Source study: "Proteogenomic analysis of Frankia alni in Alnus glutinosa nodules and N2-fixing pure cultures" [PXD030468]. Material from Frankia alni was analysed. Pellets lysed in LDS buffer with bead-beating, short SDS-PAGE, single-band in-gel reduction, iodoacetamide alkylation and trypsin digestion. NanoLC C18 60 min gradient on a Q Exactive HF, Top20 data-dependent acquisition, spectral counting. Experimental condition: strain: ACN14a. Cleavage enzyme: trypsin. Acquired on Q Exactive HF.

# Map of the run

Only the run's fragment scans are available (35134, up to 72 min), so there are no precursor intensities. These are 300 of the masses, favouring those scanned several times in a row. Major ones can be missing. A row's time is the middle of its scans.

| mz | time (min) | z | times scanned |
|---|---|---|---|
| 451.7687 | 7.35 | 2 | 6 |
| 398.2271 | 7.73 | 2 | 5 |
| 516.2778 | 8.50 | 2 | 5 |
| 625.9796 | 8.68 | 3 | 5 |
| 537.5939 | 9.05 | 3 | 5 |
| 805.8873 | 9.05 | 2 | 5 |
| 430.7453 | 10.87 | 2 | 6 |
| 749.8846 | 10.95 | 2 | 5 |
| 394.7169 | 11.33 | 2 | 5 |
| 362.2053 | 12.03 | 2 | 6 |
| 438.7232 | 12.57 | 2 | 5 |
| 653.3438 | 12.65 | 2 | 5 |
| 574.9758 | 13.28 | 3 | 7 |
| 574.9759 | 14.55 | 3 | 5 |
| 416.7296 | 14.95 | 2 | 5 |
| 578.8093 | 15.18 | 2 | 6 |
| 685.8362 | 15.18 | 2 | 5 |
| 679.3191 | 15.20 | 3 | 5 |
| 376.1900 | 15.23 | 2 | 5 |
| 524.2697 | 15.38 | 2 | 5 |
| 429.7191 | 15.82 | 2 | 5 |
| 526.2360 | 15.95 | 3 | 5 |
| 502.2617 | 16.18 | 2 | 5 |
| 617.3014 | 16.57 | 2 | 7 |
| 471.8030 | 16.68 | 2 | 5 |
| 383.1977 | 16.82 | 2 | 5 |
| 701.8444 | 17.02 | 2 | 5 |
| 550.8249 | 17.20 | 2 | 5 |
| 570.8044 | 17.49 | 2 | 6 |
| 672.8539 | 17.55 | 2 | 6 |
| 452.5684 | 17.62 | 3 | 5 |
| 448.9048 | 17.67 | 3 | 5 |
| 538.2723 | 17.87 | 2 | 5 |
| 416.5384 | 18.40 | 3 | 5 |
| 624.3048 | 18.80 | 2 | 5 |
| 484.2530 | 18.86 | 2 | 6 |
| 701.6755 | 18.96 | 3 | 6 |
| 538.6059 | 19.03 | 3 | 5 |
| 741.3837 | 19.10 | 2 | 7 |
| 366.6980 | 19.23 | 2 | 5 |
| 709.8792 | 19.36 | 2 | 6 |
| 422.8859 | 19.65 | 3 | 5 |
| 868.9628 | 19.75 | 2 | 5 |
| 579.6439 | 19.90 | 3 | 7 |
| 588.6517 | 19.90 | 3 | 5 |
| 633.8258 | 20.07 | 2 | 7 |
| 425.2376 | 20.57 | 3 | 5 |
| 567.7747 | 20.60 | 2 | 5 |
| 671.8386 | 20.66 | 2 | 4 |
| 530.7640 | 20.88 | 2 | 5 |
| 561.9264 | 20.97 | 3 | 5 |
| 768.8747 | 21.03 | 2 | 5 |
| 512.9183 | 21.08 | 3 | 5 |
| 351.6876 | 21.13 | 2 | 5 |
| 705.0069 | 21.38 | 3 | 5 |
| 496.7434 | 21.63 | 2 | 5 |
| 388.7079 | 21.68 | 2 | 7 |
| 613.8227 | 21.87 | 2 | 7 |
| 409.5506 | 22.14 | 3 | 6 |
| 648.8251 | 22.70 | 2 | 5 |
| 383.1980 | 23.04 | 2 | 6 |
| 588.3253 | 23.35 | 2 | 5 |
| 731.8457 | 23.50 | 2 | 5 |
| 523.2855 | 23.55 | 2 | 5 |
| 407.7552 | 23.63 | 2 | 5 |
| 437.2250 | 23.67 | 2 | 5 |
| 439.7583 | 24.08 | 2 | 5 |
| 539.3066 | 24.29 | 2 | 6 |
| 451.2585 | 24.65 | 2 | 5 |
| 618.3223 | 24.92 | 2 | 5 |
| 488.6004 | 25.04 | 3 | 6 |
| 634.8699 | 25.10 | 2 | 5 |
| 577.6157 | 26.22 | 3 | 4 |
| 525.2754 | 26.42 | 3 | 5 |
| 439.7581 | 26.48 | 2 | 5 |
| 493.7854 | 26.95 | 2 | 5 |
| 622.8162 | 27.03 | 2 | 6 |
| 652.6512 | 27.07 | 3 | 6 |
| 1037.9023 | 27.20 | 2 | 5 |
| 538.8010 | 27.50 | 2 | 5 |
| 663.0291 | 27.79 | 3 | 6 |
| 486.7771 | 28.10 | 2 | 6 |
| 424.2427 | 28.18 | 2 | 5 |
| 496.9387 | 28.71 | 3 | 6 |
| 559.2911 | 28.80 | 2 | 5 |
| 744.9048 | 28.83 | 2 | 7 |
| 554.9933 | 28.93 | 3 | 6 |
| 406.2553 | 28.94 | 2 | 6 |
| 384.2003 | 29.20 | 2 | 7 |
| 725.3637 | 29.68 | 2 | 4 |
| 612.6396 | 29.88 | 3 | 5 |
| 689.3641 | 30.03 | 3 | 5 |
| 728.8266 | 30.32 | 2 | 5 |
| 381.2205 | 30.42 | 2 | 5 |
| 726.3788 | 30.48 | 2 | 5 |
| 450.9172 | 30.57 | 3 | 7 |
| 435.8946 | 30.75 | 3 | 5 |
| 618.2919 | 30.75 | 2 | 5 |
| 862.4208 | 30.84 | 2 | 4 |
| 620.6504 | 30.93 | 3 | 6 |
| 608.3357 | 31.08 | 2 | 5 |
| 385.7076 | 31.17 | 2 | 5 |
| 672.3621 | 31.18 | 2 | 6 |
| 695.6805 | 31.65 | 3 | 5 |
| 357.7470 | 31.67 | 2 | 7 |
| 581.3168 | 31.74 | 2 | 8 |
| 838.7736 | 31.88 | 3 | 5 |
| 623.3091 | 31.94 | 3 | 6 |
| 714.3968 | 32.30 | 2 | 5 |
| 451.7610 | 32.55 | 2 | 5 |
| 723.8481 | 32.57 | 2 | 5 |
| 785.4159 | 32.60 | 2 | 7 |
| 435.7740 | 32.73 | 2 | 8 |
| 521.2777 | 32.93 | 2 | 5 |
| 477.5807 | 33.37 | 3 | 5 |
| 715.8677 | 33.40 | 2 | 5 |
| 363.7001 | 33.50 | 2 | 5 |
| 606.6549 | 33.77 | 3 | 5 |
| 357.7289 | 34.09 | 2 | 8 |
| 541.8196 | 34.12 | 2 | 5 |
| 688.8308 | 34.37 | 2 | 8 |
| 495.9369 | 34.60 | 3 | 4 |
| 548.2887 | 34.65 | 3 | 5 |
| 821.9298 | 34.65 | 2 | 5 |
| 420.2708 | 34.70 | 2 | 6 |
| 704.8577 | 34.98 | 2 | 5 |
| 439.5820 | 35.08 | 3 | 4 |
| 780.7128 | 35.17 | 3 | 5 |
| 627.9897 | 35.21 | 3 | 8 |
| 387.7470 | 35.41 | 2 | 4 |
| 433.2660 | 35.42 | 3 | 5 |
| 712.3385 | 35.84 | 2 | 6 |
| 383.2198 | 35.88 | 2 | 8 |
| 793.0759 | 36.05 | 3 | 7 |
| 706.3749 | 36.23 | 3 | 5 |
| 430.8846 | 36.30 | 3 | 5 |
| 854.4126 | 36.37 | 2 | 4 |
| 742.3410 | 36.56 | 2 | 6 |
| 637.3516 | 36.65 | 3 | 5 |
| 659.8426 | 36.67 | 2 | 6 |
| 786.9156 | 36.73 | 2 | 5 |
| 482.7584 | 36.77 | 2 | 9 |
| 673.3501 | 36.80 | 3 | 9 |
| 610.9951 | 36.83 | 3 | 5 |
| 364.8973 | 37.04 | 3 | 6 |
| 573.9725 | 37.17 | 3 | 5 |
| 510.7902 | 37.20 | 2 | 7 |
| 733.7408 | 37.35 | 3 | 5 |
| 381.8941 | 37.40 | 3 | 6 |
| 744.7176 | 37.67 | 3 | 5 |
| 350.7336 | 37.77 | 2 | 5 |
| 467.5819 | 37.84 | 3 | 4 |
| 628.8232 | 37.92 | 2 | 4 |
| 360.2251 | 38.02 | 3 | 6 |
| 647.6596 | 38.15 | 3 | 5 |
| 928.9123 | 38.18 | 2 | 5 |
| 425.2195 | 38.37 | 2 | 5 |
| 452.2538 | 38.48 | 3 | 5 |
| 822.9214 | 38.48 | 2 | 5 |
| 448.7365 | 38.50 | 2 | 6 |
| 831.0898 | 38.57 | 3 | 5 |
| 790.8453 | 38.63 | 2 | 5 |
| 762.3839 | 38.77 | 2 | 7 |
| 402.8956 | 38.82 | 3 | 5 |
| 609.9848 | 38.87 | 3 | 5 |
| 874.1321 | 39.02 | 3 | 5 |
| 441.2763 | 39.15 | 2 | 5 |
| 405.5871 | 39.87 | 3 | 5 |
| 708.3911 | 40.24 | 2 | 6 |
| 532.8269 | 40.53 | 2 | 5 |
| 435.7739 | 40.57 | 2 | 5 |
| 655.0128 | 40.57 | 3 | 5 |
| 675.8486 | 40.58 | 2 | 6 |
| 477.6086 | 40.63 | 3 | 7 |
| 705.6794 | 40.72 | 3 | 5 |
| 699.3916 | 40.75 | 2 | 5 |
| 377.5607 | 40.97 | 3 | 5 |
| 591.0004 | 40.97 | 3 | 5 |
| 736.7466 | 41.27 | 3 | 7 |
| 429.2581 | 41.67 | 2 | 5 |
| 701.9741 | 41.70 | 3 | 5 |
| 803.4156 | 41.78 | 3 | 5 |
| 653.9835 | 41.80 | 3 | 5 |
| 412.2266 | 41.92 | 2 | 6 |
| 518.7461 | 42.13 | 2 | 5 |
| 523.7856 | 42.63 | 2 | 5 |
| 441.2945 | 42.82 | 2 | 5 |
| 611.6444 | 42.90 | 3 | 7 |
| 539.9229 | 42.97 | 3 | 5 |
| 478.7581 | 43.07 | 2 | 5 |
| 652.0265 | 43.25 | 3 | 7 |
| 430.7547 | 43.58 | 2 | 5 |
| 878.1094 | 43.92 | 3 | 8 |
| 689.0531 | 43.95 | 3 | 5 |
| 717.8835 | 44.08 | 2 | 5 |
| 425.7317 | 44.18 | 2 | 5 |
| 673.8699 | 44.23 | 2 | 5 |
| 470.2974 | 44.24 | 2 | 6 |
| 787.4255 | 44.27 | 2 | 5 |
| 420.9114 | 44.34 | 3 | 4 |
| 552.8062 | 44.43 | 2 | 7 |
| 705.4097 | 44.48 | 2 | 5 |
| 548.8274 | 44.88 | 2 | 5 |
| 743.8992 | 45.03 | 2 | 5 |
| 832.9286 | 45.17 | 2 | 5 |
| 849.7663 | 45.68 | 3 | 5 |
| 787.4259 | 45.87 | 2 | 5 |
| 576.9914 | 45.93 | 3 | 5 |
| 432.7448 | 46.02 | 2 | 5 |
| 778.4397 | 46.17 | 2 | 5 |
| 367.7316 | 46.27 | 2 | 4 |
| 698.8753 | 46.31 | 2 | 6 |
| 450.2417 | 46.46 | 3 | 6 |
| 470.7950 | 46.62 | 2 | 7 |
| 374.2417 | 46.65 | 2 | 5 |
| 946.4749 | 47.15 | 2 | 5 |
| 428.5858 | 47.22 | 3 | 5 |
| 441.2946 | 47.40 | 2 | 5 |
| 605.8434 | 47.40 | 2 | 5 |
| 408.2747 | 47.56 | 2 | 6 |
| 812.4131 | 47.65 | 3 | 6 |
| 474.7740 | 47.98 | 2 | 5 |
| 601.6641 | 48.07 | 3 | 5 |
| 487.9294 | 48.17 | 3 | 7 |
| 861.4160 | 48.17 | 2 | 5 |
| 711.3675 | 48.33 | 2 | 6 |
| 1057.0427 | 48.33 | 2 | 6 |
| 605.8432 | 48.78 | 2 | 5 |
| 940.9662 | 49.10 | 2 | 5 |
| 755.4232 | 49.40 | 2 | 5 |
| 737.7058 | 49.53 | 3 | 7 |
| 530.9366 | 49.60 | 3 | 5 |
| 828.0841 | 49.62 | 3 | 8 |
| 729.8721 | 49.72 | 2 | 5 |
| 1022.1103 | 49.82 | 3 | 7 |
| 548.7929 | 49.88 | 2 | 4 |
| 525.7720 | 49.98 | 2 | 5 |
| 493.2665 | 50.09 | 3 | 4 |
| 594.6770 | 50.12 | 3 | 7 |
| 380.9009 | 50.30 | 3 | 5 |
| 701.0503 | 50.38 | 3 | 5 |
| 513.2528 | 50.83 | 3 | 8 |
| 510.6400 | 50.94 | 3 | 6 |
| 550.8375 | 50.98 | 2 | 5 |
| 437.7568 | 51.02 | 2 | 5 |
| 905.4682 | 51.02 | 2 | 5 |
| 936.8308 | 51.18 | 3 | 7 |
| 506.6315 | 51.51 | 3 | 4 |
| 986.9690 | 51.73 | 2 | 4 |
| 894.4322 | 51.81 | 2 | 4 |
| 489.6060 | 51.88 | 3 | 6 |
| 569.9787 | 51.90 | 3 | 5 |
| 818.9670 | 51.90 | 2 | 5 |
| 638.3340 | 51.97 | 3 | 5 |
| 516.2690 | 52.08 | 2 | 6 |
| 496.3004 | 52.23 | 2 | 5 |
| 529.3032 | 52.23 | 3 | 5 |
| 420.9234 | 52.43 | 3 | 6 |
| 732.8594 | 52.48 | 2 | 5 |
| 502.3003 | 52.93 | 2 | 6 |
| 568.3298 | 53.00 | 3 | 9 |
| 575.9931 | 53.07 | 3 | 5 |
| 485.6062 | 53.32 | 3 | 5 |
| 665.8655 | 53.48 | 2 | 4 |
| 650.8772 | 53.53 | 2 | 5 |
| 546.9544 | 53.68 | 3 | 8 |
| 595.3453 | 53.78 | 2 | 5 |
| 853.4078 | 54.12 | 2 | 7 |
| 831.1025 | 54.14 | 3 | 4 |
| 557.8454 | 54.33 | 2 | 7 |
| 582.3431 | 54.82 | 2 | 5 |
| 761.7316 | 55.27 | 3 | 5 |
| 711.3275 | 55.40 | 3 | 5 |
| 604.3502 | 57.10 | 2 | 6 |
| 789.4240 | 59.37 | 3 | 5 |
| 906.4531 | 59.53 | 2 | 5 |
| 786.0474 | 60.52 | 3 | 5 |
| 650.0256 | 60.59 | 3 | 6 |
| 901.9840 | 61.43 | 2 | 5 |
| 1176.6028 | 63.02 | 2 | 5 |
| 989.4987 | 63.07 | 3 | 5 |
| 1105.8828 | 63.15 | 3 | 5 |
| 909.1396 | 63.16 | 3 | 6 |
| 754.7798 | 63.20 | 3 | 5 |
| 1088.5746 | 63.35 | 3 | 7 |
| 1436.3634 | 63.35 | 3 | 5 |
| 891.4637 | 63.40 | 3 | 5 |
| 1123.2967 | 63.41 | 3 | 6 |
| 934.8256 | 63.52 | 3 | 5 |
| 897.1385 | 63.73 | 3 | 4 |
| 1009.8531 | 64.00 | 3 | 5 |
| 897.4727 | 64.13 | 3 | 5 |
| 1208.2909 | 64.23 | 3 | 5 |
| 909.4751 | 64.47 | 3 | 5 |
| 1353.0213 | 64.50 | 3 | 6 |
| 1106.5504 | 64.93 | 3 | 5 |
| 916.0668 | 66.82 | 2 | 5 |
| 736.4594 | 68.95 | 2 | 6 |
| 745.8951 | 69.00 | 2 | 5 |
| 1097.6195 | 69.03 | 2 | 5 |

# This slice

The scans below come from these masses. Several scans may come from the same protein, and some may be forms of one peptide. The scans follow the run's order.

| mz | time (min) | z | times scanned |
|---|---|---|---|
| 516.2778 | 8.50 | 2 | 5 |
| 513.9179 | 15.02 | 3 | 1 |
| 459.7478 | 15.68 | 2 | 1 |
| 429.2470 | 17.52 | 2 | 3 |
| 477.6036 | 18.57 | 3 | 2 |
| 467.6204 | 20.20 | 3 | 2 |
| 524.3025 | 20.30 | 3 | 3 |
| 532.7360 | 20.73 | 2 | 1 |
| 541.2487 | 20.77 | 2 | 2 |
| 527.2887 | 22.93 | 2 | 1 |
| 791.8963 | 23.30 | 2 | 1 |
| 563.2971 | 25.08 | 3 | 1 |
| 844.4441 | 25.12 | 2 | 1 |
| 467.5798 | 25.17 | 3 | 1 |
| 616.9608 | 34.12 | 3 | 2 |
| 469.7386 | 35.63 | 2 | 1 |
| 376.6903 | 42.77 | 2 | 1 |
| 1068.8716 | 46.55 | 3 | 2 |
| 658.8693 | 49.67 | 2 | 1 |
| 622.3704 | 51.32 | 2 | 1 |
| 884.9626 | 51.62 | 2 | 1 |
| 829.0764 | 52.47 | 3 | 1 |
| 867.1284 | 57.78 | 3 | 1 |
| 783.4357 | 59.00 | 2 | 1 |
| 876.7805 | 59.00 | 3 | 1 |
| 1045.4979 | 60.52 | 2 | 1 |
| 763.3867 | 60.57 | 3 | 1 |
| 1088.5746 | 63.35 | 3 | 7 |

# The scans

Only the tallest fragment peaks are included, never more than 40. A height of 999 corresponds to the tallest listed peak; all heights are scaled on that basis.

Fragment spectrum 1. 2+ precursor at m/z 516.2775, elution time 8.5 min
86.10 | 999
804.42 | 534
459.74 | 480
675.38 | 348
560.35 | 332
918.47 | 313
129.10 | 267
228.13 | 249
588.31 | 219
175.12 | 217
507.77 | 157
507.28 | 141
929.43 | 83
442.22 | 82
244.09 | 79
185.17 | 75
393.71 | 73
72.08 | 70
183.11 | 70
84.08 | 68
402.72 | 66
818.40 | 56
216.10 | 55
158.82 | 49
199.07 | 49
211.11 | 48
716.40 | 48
Assigned peaks:
175.12  y(1)+ +R
560.35  y(5)+
675.38  y(6)+ +D
804.42  y(7)+ +E
402.72  y(7)++
918.47  y(8)+ +N
459.74  y(8)++
228.13  b(2)+ +IN
393.71  y(7)-H2O++
211.11  b(2)-NH3+
507.28  parent-H2O++
507.77  parent-NH3++
216.10  int. NE-CO
244.09  int. NE
72.08  immonium V
84.08  immonium K-NH3
86.10  immonium L/I
Top candidate: INEDGTKVR (98%)

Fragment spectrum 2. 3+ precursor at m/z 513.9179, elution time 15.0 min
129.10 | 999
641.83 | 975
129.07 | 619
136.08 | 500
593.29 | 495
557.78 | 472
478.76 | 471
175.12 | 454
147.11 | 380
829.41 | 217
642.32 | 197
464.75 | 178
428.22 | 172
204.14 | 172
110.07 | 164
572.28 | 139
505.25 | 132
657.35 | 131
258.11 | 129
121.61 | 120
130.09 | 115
Assigned peaks:
175.12  y(1)+ +R
572.28  y(5)+
829.41  y(7)+ +EK
464.75  y(8)++ +V
557.78  y(10)++ +GE
593.29  y(11)++ +A
641.83  y(12)++ +P
428.22  y(12)+++
129.07  b(2)+ +GA
258.11  b(3)+ +E
Top candidate: GAEPAGEVEKADNPR (99%)

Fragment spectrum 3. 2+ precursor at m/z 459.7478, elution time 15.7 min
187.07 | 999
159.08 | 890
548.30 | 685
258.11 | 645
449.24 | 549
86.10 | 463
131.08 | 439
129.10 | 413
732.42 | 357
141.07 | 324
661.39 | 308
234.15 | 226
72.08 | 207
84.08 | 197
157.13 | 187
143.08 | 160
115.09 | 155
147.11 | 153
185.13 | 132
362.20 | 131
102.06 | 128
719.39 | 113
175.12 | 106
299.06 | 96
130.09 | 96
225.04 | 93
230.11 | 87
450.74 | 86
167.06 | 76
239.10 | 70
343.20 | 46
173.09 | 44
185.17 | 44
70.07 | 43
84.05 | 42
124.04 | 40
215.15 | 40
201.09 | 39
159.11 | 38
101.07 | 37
Assigned peaks:
147.11  y(1)+ +K
234.15  y(2)+ +S
362.20  y(4)+ +GA
449.24  y(5)+ +S
548.30  y(6)+ +V
661.39  y(7)+ +L
732.42  y(8)+ +A
187.07  b(2)+ +GE
258.11  b(3)+ +A
129.10  y(1)-H2O+
130.09  y(1)-NH3+
159.08  a(2)+
230.11  a(3)+
450.74  parent-H2O++
157.13  int. AL-CO
173.09  int. EA-CO
185.13  int. AL
201.09  int. EA
72.08  immonium V
84.05  immonium E-H2O
84.08  immonium K-NH3
86.10  immonium L/I
102.06  immonium E
Top candidate: GEALVSGASK (99%)

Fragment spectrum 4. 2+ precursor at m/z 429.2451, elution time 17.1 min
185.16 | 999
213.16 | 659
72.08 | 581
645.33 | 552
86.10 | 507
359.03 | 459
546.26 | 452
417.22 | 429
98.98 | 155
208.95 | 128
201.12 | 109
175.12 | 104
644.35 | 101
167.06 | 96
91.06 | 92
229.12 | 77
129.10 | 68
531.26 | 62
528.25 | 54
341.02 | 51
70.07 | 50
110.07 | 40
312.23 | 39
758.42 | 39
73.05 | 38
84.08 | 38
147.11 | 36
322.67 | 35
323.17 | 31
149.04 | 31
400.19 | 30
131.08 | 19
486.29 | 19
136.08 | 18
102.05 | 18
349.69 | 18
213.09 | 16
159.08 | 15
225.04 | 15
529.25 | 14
Assigned peaks:
175.12  y(1)+ +R
417.22  y(4)+ +GAN
546.26  y(5)+ +E
645.33  y(6)+ +V
323.17  y(6)++
758.42  y(7)+ +L
213.16  b(2)+ +VL
312.23  b(3)+ +V
400.19  y(4)-NH3+
528.25  y(5)-H2O+
185.16  a(2)+
201.12  int. VE-CO
229.12  int. VE
72.08  immonium V
86.10  immonium L/I
102.05  immonium E
Top candidate: VLVEGANR (98%)

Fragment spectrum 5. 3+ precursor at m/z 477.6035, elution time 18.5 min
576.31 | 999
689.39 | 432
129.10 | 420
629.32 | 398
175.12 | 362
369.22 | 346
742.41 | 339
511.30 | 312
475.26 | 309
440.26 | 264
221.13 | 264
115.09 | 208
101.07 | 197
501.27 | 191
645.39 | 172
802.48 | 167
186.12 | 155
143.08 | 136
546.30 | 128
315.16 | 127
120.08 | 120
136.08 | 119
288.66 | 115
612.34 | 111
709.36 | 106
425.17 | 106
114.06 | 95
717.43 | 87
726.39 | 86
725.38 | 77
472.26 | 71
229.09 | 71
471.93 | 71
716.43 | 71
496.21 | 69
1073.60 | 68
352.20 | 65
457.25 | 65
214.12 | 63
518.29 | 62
Assigned peaks:
175.12  y(1)+ +R
475.26  y(4)+ +GKD
576.31  y(5)+ +T
288.66  y(5)++
689.39  y(6)+ +I
802.48  y(7)+ +I
186.12  b(2)+ +KG
501.27  b(5)+ +DTV
629.32  b(6)+ +Q
315.16  b(6)++
742.41  b(7)+ +I
457.25  y(4)-H2O+
725.38  b(7)-NH3+
471.93  parent-NH3+++
101.07  immonium Q
472.26  parent-NH3+++ isotope
Top candidate: KGDTVQIITGKDR (99%)

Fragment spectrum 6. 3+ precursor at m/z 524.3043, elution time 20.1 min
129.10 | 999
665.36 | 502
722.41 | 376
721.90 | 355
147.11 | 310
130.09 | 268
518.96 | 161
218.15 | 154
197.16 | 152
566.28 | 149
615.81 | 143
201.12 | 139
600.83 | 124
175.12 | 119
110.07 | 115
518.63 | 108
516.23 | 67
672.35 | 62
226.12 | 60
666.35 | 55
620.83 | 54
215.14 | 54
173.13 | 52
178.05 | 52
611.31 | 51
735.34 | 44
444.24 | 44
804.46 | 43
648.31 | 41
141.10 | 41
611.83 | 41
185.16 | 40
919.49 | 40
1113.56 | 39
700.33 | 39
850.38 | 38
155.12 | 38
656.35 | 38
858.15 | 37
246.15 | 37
Assigned peaks: no ion series assigned
Top candidate: unknown

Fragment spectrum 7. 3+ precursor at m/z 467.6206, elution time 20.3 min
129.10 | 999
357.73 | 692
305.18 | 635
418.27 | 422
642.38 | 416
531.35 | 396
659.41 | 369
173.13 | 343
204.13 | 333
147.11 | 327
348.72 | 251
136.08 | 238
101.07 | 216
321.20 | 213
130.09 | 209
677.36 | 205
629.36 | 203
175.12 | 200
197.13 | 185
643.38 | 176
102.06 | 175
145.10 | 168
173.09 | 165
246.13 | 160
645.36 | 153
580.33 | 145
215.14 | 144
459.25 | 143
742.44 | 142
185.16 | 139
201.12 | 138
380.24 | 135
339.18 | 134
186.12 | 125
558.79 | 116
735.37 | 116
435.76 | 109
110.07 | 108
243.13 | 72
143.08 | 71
Assigned peaks:
147.11  y(1)+ +K
204.13  y(2)+ +G
305.18  y(3)+ +T
418.27  y(4)+ +I
531.35  y(5)+ +I
659.41  y(6)+ +Q
643.38  b(6)+
742.44  b(7)+ +V
435.76  b(8)++ +Q
129.10  y(1)-H2O+
130.09  y(1)-NH3+
186.12  y(2)-H2O+
201.12  y(4)-NH3++
642.38  y(6)-NH3+
321.20  y(6)-H2O++
197.13  int. IT-H2O
215.14  int. IT
101.07  immonium Q
Top candidate: IKKGDTVQIITGK (99%)

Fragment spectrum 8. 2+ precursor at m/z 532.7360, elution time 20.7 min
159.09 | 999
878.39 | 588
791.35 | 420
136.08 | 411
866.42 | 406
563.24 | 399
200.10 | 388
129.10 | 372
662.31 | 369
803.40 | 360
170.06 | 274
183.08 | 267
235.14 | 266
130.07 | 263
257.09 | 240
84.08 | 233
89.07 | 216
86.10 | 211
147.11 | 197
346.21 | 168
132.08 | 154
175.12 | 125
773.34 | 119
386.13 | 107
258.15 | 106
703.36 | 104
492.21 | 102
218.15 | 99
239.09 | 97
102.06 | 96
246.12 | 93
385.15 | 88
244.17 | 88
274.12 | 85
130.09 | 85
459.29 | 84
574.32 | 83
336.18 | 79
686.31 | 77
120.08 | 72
Assigned peaks:
492.21  y(4)+
563.24  y(5)+ +A
662.31  y(6)+ +V
791.35  y(7)+ +E
878.39  y(8)+ +S
274.12  b(2)+ +WS
773.34  y(7)-H2O+
385.15  b(3)-H2O+
246.12  a(2)+
102.06  immonium E
159.09  immonium W
Top candidate: WSEVARDDS (98%)
Probable co-eluting peptide: AQYEDIAQK (2+, m/z 533.26): y(1)+ 147.11, b(2)+ 200.10, y(3)+ 346.21, y(4)+ 459.29, y(5)+ 574.32, y(6)+ 703.36, y(7)+ 866.42

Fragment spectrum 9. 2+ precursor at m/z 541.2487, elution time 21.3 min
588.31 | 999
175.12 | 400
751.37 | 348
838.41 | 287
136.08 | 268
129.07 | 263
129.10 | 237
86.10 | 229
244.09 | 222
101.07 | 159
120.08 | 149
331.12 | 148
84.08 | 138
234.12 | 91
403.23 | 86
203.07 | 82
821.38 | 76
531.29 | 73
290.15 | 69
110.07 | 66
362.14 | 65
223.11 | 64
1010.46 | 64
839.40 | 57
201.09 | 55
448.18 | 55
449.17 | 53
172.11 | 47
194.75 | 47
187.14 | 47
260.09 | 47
Assigned peaks:
175.12  y(1)+ +R
290.15  y(2)+ +D
403.23  y(3)+ +L
531.29  y(4)+ +Q
588.31  y(5)+ +G
751.37  y(6)+ +Y
838.41  y(7)+ +S
1010.46  y(9)+ +GD
129.07  b(2)+ +AG
244.09  b(3)+ +D
331.12  b(4)+ +S
821.38  y(7)-NH3+
101.07  a(2)+
203.07  int. DS
260.09  int. GDS
86.10  immonium L/I
136.08  immonium Y
Top candidate: AGDSYGQLDR (99%)

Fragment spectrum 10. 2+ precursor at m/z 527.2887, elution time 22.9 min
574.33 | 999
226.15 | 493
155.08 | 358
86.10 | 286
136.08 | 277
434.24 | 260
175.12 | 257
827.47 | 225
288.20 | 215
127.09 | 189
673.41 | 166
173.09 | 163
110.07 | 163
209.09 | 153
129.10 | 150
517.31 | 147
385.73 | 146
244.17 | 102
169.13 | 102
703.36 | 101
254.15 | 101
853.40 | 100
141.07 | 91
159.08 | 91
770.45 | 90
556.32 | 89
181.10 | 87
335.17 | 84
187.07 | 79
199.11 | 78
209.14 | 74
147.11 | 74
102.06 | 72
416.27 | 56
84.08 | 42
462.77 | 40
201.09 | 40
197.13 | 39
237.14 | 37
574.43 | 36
Assigned peaks:
175.12  y(1)+ +R
416.27  y(4)+ +AAV
517.31  y(5)+ +T
574.33  y(6)+ +G
673.41  y(7)+ +V
770.45  y(8)+ +P
385.73  y(8)++
827.47  y(9)+ +G
462.77  y(10)++ +P
556.32  y(6)-H2O+
209.09  b(2)-H2O+
102.06  a(1)+
199.11  a(2)+
254.15  int. GPV
Top candidate: EPGPVGTAAVR (99%)

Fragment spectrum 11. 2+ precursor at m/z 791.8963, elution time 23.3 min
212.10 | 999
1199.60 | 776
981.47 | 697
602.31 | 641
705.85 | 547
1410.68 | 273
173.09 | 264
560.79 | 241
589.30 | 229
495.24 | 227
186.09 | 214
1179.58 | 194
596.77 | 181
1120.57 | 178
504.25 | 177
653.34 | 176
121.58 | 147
Assigned peaks:
602.31  y(7)+
1199.60  y(12)+
1410.68  y(14)+ +PN
705.85  y(14)++
173.09  b(2)+ +TA
981.47  b(9)+
1179.58  b(11)+ +PT
186.09  int. GGA
212.10  int. PN
Top candidate: TAPNPDRTQPTIGGAS (90%)

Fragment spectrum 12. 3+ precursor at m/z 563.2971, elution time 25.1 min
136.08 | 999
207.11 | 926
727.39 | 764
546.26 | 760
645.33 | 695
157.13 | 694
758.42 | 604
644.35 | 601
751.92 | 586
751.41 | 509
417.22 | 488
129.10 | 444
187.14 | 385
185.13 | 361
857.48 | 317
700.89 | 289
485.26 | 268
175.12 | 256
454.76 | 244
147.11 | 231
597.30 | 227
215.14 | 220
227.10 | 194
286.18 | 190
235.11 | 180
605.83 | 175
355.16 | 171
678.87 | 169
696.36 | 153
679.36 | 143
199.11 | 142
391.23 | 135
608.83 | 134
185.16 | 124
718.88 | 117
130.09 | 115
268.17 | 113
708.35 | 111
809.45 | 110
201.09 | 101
Compared with scan 4, this peptide measures about 830.39 Da heavier. Recurring here: that scan's y(1)+, y(4)+, y(5)+, y(6)+ and y(7)+.
Assigned peaks:
175.12  y(1)+ +R
417.22  y(4)+ +GAN
546.26  y(5)+ +E
645.33  y(6)+ +V
758.42  y(7)+ +L
857.48  y(8)+ +V
678.87  y(12)++
727.39  y(13)++ +P
485.26  y(13)+++
235.11  b(2)+ +AY
605.83  y(11)-NH3++
718.88  y(13)-NH3++
207.11  a(2)+
199.11  int. PE-CO
227.10  int. PE
355.16  int. PEQ
597.30  int. PEQNK
696.36  int. PEQNKV
136.08  immonium Y
Top candidate: AYPEQNKVLVEGANR (99%)

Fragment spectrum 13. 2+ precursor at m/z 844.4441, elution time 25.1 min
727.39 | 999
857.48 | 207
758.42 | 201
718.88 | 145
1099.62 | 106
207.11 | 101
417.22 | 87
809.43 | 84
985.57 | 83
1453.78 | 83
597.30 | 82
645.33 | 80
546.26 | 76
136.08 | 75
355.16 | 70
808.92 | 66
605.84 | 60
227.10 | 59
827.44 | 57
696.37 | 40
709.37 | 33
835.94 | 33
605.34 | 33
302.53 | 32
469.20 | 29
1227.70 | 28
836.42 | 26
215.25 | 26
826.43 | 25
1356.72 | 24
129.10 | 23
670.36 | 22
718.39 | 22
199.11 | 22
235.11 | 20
Same neutral mass as scan 12, in a different charge state and at about the same time. The peaks in common include that scan's b(2)+, y(4)+, y(5)+, y(6)+, y(7)+, y(8)+ and y(13)++.
Assigned peaks:
417.22  y(4)+
546.26  y(5)+ +E
645.33  y(6)+ +V
758.42  y(7)+ +L
857.48  y(8)+ +V
985.57  y(9)+ +K
1099.62  y(10)+ +N
1356.72  y(12)+ +EQ
1453.78  y(13)+ +P
727.39  y(13)++
808.92  y(14)++ +Y
235.11  b(2)+ +AY
605.34  y(11)-H2O++
605.84  y(11)-NH3++
718.39  y(13)-H2O++
718.88  y(13)-NH3++
207.11  a(2)+
199.11  int. PE-CO
227.10  int. PE
355.16  int. PEQ
469.20  int. PEQN
597.30  int. PEQNK
696.37  int. PEQNKV
136.08  immonium Y
Top candidate: AYPEQNKVLVEGANR (99%)

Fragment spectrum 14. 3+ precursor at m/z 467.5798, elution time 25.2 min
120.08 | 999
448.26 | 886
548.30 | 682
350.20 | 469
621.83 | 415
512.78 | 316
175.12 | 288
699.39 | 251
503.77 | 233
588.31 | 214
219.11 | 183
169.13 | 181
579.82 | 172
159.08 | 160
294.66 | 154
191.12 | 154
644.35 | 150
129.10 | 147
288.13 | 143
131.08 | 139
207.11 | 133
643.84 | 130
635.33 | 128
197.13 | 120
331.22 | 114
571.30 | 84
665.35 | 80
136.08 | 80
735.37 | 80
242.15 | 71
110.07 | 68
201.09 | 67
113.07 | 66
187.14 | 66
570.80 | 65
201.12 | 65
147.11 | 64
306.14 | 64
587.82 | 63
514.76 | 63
Assigned peaks:
175.12  y(1)+ +R
331.22  y(2)+ +R
699.39  y(6)+
350.20  y(6)++
448.26  y(8)++ +PV
512.78  y(9)++ +E
548.30  y(10)++ +A
621.83  y(11)++ +F
665.35  y(12)++ +S
159.08  b(2)+ +AS
306.14  b(3)+ +F
503.77  y(9)-H2O++
288.13  b(3)-H2O+
131.08  a(2)+
169.13  int. PV-CO
191.12  int. FA-CO
197.13  int. PV
201.09  int. AE
219.11  int. FA
120.08  immonium F
Top candidate: ASFAEPVPAAERR (99%)

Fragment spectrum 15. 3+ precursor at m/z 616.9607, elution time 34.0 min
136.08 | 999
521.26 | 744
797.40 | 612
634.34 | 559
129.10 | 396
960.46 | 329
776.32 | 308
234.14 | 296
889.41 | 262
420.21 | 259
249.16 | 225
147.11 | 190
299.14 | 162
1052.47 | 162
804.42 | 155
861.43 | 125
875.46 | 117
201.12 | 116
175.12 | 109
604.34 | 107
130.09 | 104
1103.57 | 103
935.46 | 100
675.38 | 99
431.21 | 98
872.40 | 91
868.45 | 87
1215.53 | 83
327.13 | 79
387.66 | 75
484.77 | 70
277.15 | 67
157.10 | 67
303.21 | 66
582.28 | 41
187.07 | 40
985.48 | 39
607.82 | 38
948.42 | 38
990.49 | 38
Assigned peaks: no ion series assigned
Top candidate: unknown

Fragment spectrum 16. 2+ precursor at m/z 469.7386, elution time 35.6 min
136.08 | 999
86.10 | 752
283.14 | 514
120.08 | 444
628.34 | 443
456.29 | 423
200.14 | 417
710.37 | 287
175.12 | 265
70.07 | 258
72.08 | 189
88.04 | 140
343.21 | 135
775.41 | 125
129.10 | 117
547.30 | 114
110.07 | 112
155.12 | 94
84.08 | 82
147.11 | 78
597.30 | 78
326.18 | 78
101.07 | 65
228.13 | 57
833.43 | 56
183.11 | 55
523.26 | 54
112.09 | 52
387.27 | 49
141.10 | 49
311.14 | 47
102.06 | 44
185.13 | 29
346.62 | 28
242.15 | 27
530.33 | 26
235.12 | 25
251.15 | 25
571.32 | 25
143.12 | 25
Assigned peaks:
175.12  y(1)+ +R
343.21  y(3)+ +PA
456.29  y(4)+ +I
571.32  y(5)+ +D
628.34  y(6)+ +G
775.41  y(7)+ +F
311.14  b(2)+ +YF
326.18  y(3)-NH3+
283.14  a(2)+
70.07  immonium P
86.10  immonium L/I
88.04  immonium D
112.09  immonium R-NH3
120.08  immonium F
136.08  immonium Y
Top candidate: YFGDIPAR (99%)

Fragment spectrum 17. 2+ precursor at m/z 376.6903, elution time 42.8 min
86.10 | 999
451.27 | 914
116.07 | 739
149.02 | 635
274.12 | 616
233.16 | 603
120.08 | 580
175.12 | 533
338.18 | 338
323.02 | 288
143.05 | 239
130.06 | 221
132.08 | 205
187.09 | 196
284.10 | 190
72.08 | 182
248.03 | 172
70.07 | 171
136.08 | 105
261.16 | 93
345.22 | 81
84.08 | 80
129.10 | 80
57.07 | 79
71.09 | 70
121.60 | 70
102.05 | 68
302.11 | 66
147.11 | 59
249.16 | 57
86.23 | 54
Assigned peaks: no ion series assigned
Top candidate: unidentified

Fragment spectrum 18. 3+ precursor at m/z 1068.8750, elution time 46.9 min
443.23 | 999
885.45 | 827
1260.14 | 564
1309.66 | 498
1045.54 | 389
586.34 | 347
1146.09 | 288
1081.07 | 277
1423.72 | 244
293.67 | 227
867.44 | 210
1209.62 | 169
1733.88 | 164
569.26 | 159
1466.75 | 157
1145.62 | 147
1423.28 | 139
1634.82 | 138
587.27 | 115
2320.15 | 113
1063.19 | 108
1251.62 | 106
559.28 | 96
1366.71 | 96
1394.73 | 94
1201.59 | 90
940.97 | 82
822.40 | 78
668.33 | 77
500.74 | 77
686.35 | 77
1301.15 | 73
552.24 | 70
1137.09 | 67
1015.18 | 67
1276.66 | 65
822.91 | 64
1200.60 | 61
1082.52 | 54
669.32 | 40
Assigned peaks:
586.34  y(5)+
293.67  y(5)++
885.45  y(8)+ +PSD
443.23  y(8)++
500.74  y(9)++ +D
822.40  y(15)++
1045.54  y(19)++
1081.07  y(20)++ +A
1209.62  y(22)++ +QE
1260.14  y(23)++ +T
1309.66  y(24)++ +V
1394.73  y(26)++ +GI
1466.75  y(28)++ +SG
587.27  b(7)+
686.35  b(8)+ +V
2320.15  b(23)+
867.44  y(8)-H2O+
1082.52  y(10)-NH3+
1251.62  y(23)-NH3++
569.26  b(7)-H2O+
668.33  b(8)-H2O+
669.32  b(8)-NH3+
1200.60  b(24)-NH3++
559.28  a(7)+
1063.19  parent-NH3+++
Top candidate: GSQSGGIVTQEAPIHVSNVMIVDPSDGRPTR (90%)

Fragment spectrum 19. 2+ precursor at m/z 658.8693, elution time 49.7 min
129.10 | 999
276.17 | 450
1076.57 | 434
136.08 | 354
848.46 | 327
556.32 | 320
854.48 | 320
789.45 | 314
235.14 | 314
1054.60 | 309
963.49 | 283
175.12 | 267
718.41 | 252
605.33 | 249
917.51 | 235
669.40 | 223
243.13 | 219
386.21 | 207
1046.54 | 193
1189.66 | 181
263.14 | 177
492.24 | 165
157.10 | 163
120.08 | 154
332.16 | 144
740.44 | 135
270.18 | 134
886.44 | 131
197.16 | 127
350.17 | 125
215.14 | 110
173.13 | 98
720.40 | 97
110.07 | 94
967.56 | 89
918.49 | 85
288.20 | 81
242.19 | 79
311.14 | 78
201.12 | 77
Assigned peaks:
175.12  y(1)+ +R
386.21  y(3)+ +PN
556.32  y(5)+ +GL
669.40  y(6)+ +L
740.44  y(7)+ +A
854.48  y(8)+ +N
967.56  y(9)+ +I
1054.60  y(10)+ +S
263.14  b(2)+ +VY
350.17  b(3)+ +S
332.16  b(3)-H2O+
235.14  a(2)+
136.08  immonium Y
Top candidate: VYSINALGLPNR (99%)
Probable co-eluting peptide: KLLDGAFGEVLR (2+, m/z 659.38): b(2)+ 242.19, y(2)+ 288.20, y(6)+ 720.40, y(8)+ 848.46, y(9)+ 963.49, y(10)+ 1076.57, y(11)+ 1189.66

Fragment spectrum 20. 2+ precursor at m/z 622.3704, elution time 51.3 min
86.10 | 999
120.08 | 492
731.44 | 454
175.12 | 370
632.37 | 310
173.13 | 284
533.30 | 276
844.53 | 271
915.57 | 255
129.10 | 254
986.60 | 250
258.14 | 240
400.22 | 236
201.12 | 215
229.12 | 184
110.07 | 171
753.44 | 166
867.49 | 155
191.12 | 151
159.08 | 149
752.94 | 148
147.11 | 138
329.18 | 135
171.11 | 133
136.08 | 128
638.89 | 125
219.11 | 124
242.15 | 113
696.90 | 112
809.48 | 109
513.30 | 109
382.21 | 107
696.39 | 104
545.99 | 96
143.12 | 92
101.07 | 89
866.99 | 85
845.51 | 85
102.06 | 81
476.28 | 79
Assigned peaks:
175.12  y(1)+ +R
476.28  y(4)+ +SIT
533.30  y(5)+ +G
632.37  y(6)+ +V
731.44  y(7)+ +V
844.53  y(8)+ +I
915.57  y(9)+ +A
986.60  y(10)+ +A
159.08  b(2)+ +SA
258.14  b(3)+ +V
329.18  b(4)+ +A
400.22  b(5)+ +A
513.30  b(6)+ +I
382.21  b(5)-H2O+
143.12  int. AV-CO
171.11  int. AV
173.13  int. SI-CO
201.12  int. SI
242.15  int. AVA
86.10  immonium L/I
Top candidate: SAVAAIVVGSITR (99%)

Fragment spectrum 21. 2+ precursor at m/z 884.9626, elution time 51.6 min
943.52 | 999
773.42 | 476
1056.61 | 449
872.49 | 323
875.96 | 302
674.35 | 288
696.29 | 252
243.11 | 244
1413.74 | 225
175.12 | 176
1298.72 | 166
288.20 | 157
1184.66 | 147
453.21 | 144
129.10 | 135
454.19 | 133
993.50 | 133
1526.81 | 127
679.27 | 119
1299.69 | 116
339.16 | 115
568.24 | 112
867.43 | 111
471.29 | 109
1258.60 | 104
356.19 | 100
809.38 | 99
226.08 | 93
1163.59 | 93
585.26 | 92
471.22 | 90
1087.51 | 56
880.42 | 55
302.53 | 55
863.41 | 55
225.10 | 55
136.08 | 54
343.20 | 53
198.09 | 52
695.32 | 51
Assigned peaks:
175.12  y(1)+ +R
288.20  y(2)+ +I
674.35  y(5)+ +QEE
773.42  y(6)+ +V
872.49  y(7)+ +V
943.52  y(8)+ +A
1056.61  y(9)+ +I
1184.66  y(10)+ +Q
1413.74  y(12)+ +DN
1526.81  y(13)+ +L
243.11  b(2)+ +QN
356.19  b(3)+ +L
471.22  b(4)+ +D
585.26  b(5)+ +N
225.10  b(2)-H2O+
226.08  b(2)-NH3+
339.16  b(3)-NH3+
453.21  b(4)-H2O+
454.19  b(4)-NH3+
568.24  b(5)-NH3+
695.32  b(6)-H2O+
696.29  b(6)-NH3+
809.38  b(7)-NH3+
880.42  b(8)-NH3+
875.96  parent-H2O++
Top candidate: QNLDNQIAVVQEEIR (99%)

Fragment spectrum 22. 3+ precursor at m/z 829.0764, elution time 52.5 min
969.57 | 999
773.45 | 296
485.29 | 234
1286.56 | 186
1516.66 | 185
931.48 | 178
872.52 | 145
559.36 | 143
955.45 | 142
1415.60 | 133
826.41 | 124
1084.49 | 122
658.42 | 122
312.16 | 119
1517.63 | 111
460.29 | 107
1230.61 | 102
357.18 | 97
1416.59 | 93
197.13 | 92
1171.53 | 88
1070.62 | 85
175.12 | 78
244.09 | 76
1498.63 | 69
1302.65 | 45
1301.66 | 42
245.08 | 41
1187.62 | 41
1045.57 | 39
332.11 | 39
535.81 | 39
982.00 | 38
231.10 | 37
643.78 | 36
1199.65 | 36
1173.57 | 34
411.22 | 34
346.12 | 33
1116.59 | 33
Assigned peaks:
175.12  y(1)+ +R
460.29  y(4)+ +ATL
559.36  y(5)+ +V
658.42  y(6)+ +V
773.45  y(7)+ +D
872.52  y(8)+ +V
969.57  y(9)+ +P
485.29  y(9)++
1070.62  y(10)+ +T
535.81  y(10)++
1199.65  y(11)+ +E
826.41  b(6)+
955.45  b(7)+ +E
1084.49  b(8)+ +E
1171.53  b(9)+ +S
1286.56  b(10)+ +D
643.78  b(10)++
1415.60  b(11)+ +E
1516.66  b(12)+ +T
1498.63  b(12)-H2O+
197.13  int. PV
231.10  int. ET
245.08  int. DE
312.16  int. PVD
332.11  int. ESD
346.12  int. EES
411.22  int. PVDV
Top candidate: YYRETIEESDETPVDVVATLR (99%)

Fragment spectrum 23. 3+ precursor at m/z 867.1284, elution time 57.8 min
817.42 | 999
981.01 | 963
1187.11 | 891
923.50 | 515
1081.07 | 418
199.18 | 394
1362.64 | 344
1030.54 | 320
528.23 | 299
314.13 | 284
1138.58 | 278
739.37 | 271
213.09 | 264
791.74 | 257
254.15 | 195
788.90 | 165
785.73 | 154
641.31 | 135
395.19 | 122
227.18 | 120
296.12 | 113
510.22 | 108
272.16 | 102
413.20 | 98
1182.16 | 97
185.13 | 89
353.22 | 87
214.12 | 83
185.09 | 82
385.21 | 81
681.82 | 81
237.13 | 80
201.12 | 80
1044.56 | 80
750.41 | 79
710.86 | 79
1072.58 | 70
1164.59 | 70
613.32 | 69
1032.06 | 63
Assigned peaks:
750.41  y(6)+
710.86  y(13)++
739.37  y(14)++ +G
788.90  y(15)++ +V
817.42  y(16)++ +G
923.50  y(18)++ +IV
981.01  y(19)++ +D
1030.54  y(20)++ +V
1081.07  y(21)++ +T
1138.58  y(22)++ +D
1187.11  y(23)++ +P
791.74  y(23)+++
227.18  b(2)+ +LL
199.18  a(2)+
185.09  int. PD-CO
201.12  int. TV
213.09  int. PD
214.12  int. GVG
296.12  int. PDT-H2O
314.13  int. PDT
385.21  int. DIVG
413.20  int. PDTV
528.23  int. PDTVD
641.31  int. PDTVDI
Top candidate: LLPDTVDIVGVGGVGEGRDVAEYLR (90%)

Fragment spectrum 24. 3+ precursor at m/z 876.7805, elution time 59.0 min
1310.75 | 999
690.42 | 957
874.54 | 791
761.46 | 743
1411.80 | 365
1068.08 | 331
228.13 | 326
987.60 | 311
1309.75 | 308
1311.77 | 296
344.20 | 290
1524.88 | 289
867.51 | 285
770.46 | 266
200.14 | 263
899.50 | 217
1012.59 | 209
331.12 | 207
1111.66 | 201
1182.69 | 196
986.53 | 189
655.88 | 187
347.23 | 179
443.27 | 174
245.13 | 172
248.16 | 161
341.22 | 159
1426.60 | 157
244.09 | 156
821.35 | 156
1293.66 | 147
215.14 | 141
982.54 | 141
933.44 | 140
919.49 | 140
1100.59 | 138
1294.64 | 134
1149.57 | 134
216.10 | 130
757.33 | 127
Assigned peaks:
248.16  y(2)+ +TK
347.23  y(3)+ +V
690.42  y(6)+ +PFV
761.46  y(7)+ +A
874.54  y(8)+ +L
1068.08  y(19)++
244.09  b(3)+ +AGD
331.12  b(4)+ +S
1426.60  b(13)+
757.33  b(14)++ +S
821.35  b(15)++ +Q
215.14  y(4)-NH3++
216.10  a(3)+
344.20  int. PFV
Top candidate: AGDSYGQLDRFTDSQLLAPFVVTK (90%)

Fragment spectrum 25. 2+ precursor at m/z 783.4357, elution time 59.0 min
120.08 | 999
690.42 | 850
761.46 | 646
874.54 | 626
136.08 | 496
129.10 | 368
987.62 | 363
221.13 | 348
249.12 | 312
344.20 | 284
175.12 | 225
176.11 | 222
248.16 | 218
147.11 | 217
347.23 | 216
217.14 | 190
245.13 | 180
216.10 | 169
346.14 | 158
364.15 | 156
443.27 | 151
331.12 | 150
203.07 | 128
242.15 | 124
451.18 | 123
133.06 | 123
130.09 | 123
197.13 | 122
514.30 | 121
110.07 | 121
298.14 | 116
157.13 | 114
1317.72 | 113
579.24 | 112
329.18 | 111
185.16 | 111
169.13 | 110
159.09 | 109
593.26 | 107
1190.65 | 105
Compared with scan 24, this peptide measures about 1062.46 Da lighter. The peaks in common include that scan's y(2)+, y(3)+, y(6)+, y(7)+ and y(8)+. Moved by the same mass: that scan's b(13)+ to 364.15 (b(3)+ here).
Assigned peaks:
147.11  y(1)+ +K
248.16  y(2)+ +T
347.23  y(3)+ +V
690.42  y(6)+ +PFV
761.46  y(7)+ +A
874.54  y(8)+ +L
987.62  y(9)+ +L
249.12  b(2)+ +FT
364.15  b(3)+ +D
451.18  b(4)+ +S
579.24  b(5)+ +Q
129.10  y(1)-H2O+
130.09  y(1)-NH3+
346.14  b(3)-H2O+
221.13  a(2)+
203.07  int. DS
216.10  int. SQ
242.15  int. QL
245.13  int. PF
329.18  int. SQL
331.12  int. DSQ
344.20  int. PFV
443.27  int. PFVV
120.08  immonium F
Top candidate: FTDSQLLAPFVVTK (99%)

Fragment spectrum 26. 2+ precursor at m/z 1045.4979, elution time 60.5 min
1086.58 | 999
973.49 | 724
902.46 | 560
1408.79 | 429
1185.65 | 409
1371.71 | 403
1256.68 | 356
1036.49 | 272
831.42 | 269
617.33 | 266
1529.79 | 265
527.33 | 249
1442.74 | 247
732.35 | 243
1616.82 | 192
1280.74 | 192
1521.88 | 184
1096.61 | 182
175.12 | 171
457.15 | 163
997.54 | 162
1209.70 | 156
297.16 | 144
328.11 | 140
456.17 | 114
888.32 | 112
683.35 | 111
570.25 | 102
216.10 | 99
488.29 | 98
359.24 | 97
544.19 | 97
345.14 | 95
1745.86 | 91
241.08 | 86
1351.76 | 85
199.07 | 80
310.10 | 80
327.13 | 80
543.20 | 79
Assigned peaks:
175.12  y(1)+ +R
359.24  y(3)+ +LA
488.29  y(4)+ +E
617.33  y(5)+ +E
732.35  y(6)+ +D
831.42  y(7)+ +V
902.46  y(8)+ +A
973.49  y(9)+ +A
1086.58  y(10)+ +L
1185.65  y(11)+ +V
1256.68  y(12)+ +A
1371.71  y(13)+ +D
1442.74  y(14)+ +A
1529.79  y(15)+ +S
1616.82  y(16)+ +S
1745.86  y(17)+ +E
216.10  b(2)+ +QS
345.14  b(3)+ +E
199.07  b(2)-NH3+
327.13  b(3)-H2O+
328.11  b(3)-NH3+
456.17  b(4)-H2O+
457.15  b(4)-NH3+
544.19  b(5)-NH3+
888.32  b(9)-NH3+
1036.49  parent-H2O++
Top candidate: QSEESSADAVLAAVDEELAR (99%)
Probable co-eluting peptide: TGDPAQLGAALVNDLQPAALR (2+, m/z 1046.06): y(5)+ 527.33, y(9)+ 997.54, y(10)+ 1096.61, y(11)+ 1209.70, y(12)+ 1280.74, y(13)+ 1351.76, y(14)+ 1408.79, y(15)+ 1521.88

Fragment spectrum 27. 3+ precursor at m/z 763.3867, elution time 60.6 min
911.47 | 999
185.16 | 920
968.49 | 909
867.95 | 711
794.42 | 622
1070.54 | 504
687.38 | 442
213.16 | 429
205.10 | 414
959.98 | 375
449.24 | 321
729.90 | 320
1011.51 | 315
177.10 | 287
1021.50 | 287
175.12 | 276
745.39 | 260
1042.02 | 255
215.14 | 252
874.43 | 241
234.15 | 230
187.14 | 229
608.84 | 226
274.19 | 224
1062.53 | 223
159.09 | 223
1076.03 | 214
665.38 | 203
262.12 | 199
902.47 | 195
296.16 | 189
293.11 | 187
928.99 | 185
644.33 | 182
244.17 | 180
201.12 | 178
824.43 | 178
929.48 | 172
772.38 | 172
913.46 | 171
Assigned peaks:
234.15  y(2)+ +SK
449.24  y(5)+ +SGA
608.84  y(13)++
665.38  y(14)++ +L
729.90  y(15)++ +E
794.42  y(16)++ +E
867.95  y(17)++ +F
911.47  y(18)++ +S
968.49  y(19)++ +N
1042.02  y(20)++ +F
1070.54  y(21)++ +G
205.10  b(2)+ +FG
902.47  y(18)-H2O++
959.98  y(19)-NH3++
177.10  a(2)+
185.16  int. LV-CO
213.16  int. LV
262.12  int. FN
Top candidate: FGFNSFEELAARGEALVSGASK as its M+1 isotope (99%)

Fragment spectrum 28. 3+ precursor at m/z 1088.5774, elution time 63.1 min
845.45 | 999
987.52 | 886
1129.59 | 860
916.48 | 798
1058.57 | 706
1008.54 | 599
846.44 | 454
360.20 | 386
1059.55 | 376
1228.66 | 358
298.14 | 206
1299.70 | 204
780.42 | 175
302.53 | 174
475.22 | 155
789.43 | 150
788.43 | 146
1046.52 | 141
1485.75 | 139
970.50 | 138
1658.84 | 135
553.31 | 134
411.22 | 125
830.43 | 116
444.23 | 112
Assigned peaks:
360.20  y(3)+ +QGR
475.22  y(4)+ +D
788.43  y(7)+ +SLL
845.45  y(8)+ +G
916.48  y(9)+ +A
987.52  y(10)+ +A
1058.57  y(11)+ +A
1129.59  y(12)+ +A
1228.66  y(13)+ +V
1299.70  y(14)+ +A
1485.75  y(16)+ +GE
553.31  b(5)+
1008.54  b(9)+
970.50  y(10)-NH3+
780.42  b(15)-NH3++
298.14  int. PAE
789.43  y(7)+ isotope
Top candidate: GRPELVNELPAELSAVTGEAVAAAAGSLLDQGR as its M+2 isotope (90%)

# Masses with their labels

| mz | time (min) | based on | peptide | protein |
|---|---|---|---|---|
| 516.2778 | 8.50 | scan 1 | INEDGTKVR | rplX |
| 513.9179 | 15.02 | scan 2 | GAEPAGEVEKADNPR | rsmH |
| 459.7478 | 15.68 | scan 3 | GEALVSGASK | Nitrogen fixation protein (Q0RAW0) |
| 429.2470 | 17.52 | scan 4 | VLVEGANR | rplX |
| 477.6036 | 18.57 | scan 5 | KGDTVQIITGKDR | rplX |
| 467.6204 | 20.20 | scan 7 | IKKGDTVQIITGK | rplX |
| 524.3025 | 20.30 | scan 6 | not assigned | - |
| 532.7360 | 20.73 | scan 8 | WSEVARDDS | Nitrogen fixation protein (Q0RAW0) |
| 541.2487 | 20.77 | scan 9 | AGDSYGQLDR | Nitrogen fixation protein (Q0RAW0) |
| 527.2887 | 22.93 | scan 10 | EPGPVGTAAVR | Zinc protease (Q0RD08) |
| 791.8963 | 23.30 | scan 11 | TAPNPDRTQPTIGGAS | rsmH |
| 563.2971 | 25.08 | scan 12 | AYPEQNKVLVEGANR | rplX |
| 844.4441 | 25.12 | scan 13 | AYPEQNKVLVEGANR | rplX |
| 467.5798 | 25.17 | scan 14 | ASFAEPVPAAERR | Zinc protease (Q0RD08) |
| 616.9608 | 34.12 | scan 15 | not assigned | - |
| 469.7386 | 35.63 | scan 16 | YFGDIPAR | Zinc protease (Q0RD08) |
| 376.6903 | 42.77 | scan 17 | not assigned | - |
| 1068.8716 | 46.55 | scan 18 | GSQSGGIVTQEAPIHVSNVMIVDPSDGRPTR | rplX |
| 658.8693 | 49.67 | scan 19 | VYSINALGLPNR | Dihydroorotate dehydrogenase A (Dihydroorotate oxidase A) (DHOdehase A) (DHODase A) (DHOD A) (Q0RPH9) |
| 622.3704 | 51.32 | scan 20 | SAVAAIVVGSITR | Dihydroorotate dehydrogenase A (Dihydroorotate oxidase A) (DHOdehase A) (DHODase A) (DHOD A) (Q0RPH9) |
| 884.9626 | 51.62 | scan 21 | QNLDNQIAVVQEEIR | Zinc protease (Q0RD08) |
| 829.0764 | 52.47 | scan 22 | YYRETIEESDETPVDVVATLR | 1L-myo-inositol-1-phosphate synthase (Q0RAQ7) |
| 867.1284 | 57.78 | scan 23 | LLPDTVDIVGVGGVGEGRDVAEYLR | Dihydroorotate dehydrogenase A (Dihydroorotate oxidase A) (DHOdehase A) (DHODase A) (DHOD A) (Q0RPH9) |
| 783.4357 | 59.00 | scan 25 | FTDSQLLAPFVVTK | Nitrogen fixation protein (Q0RAW0) |
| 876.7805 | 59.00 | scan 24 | AGDSYGQLDRFTDSQLLAPFVVTK | Nitrogen fixation protein (Q0RAW0) |
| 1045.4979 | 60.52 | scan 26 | QSEESSADAVLAAVDEELAR | Zinc protease (Q0RD08) |
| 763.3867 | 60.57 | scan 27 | FGFNSFEELAARGEALVSGASK as its M+1 isotope | Nitrogen fixation protein (Q0RAW0) |
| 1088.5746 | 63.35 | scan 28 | GRPELVNELPAELSAVTGEAVAAAAGSLLDQGR as its M+2 isotope | Zinc protease (Q0RD08) |

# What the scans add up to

- Scans 1, 4, 5, 7, 12, 13 and 18: 6 peptides of Large ribosomal subunit protein uL24 (rplX, Q0RRR0). These scans cover residues 8-22, 31-45, 58-88 and 93-101 of its 110 residues.
- Scans 2 and 11: 2 peptides of Ribosomal RNA small subunit methyltransferase H (rsmH, Q0RNP9). These scans cover residues 284-298 and 310-325 of its 325 residues.
- Scans 3, 8, 9, 24, 25 and 27: 6 peptides of Nitrogen fixation protein (FRAAL6807, Q0RAW0). These scans cover residues 17-40, 113-134 and 139-147 of its 147 residues.
- Scans 10, 14, 16, 21, 26 and 28: 6 peptides of Zinc protease (FRAAL6042, Q0RD08). These scans cover residues 9-19, 141-155, 233-240, 246-258, 344-363 and 407-439 of its 450 residues.
- Scans 19, 20 and 23: 3 peptides of Dihydroorotate dehydrogenase A (Dihydroorotate oxidase A) (DHOdehase A) (DHODase A) (DHOD A) (FRAAL1902, Q0RPH9). These scans cover residues 32-44, 60-71 and 251-275 of its 318 residues.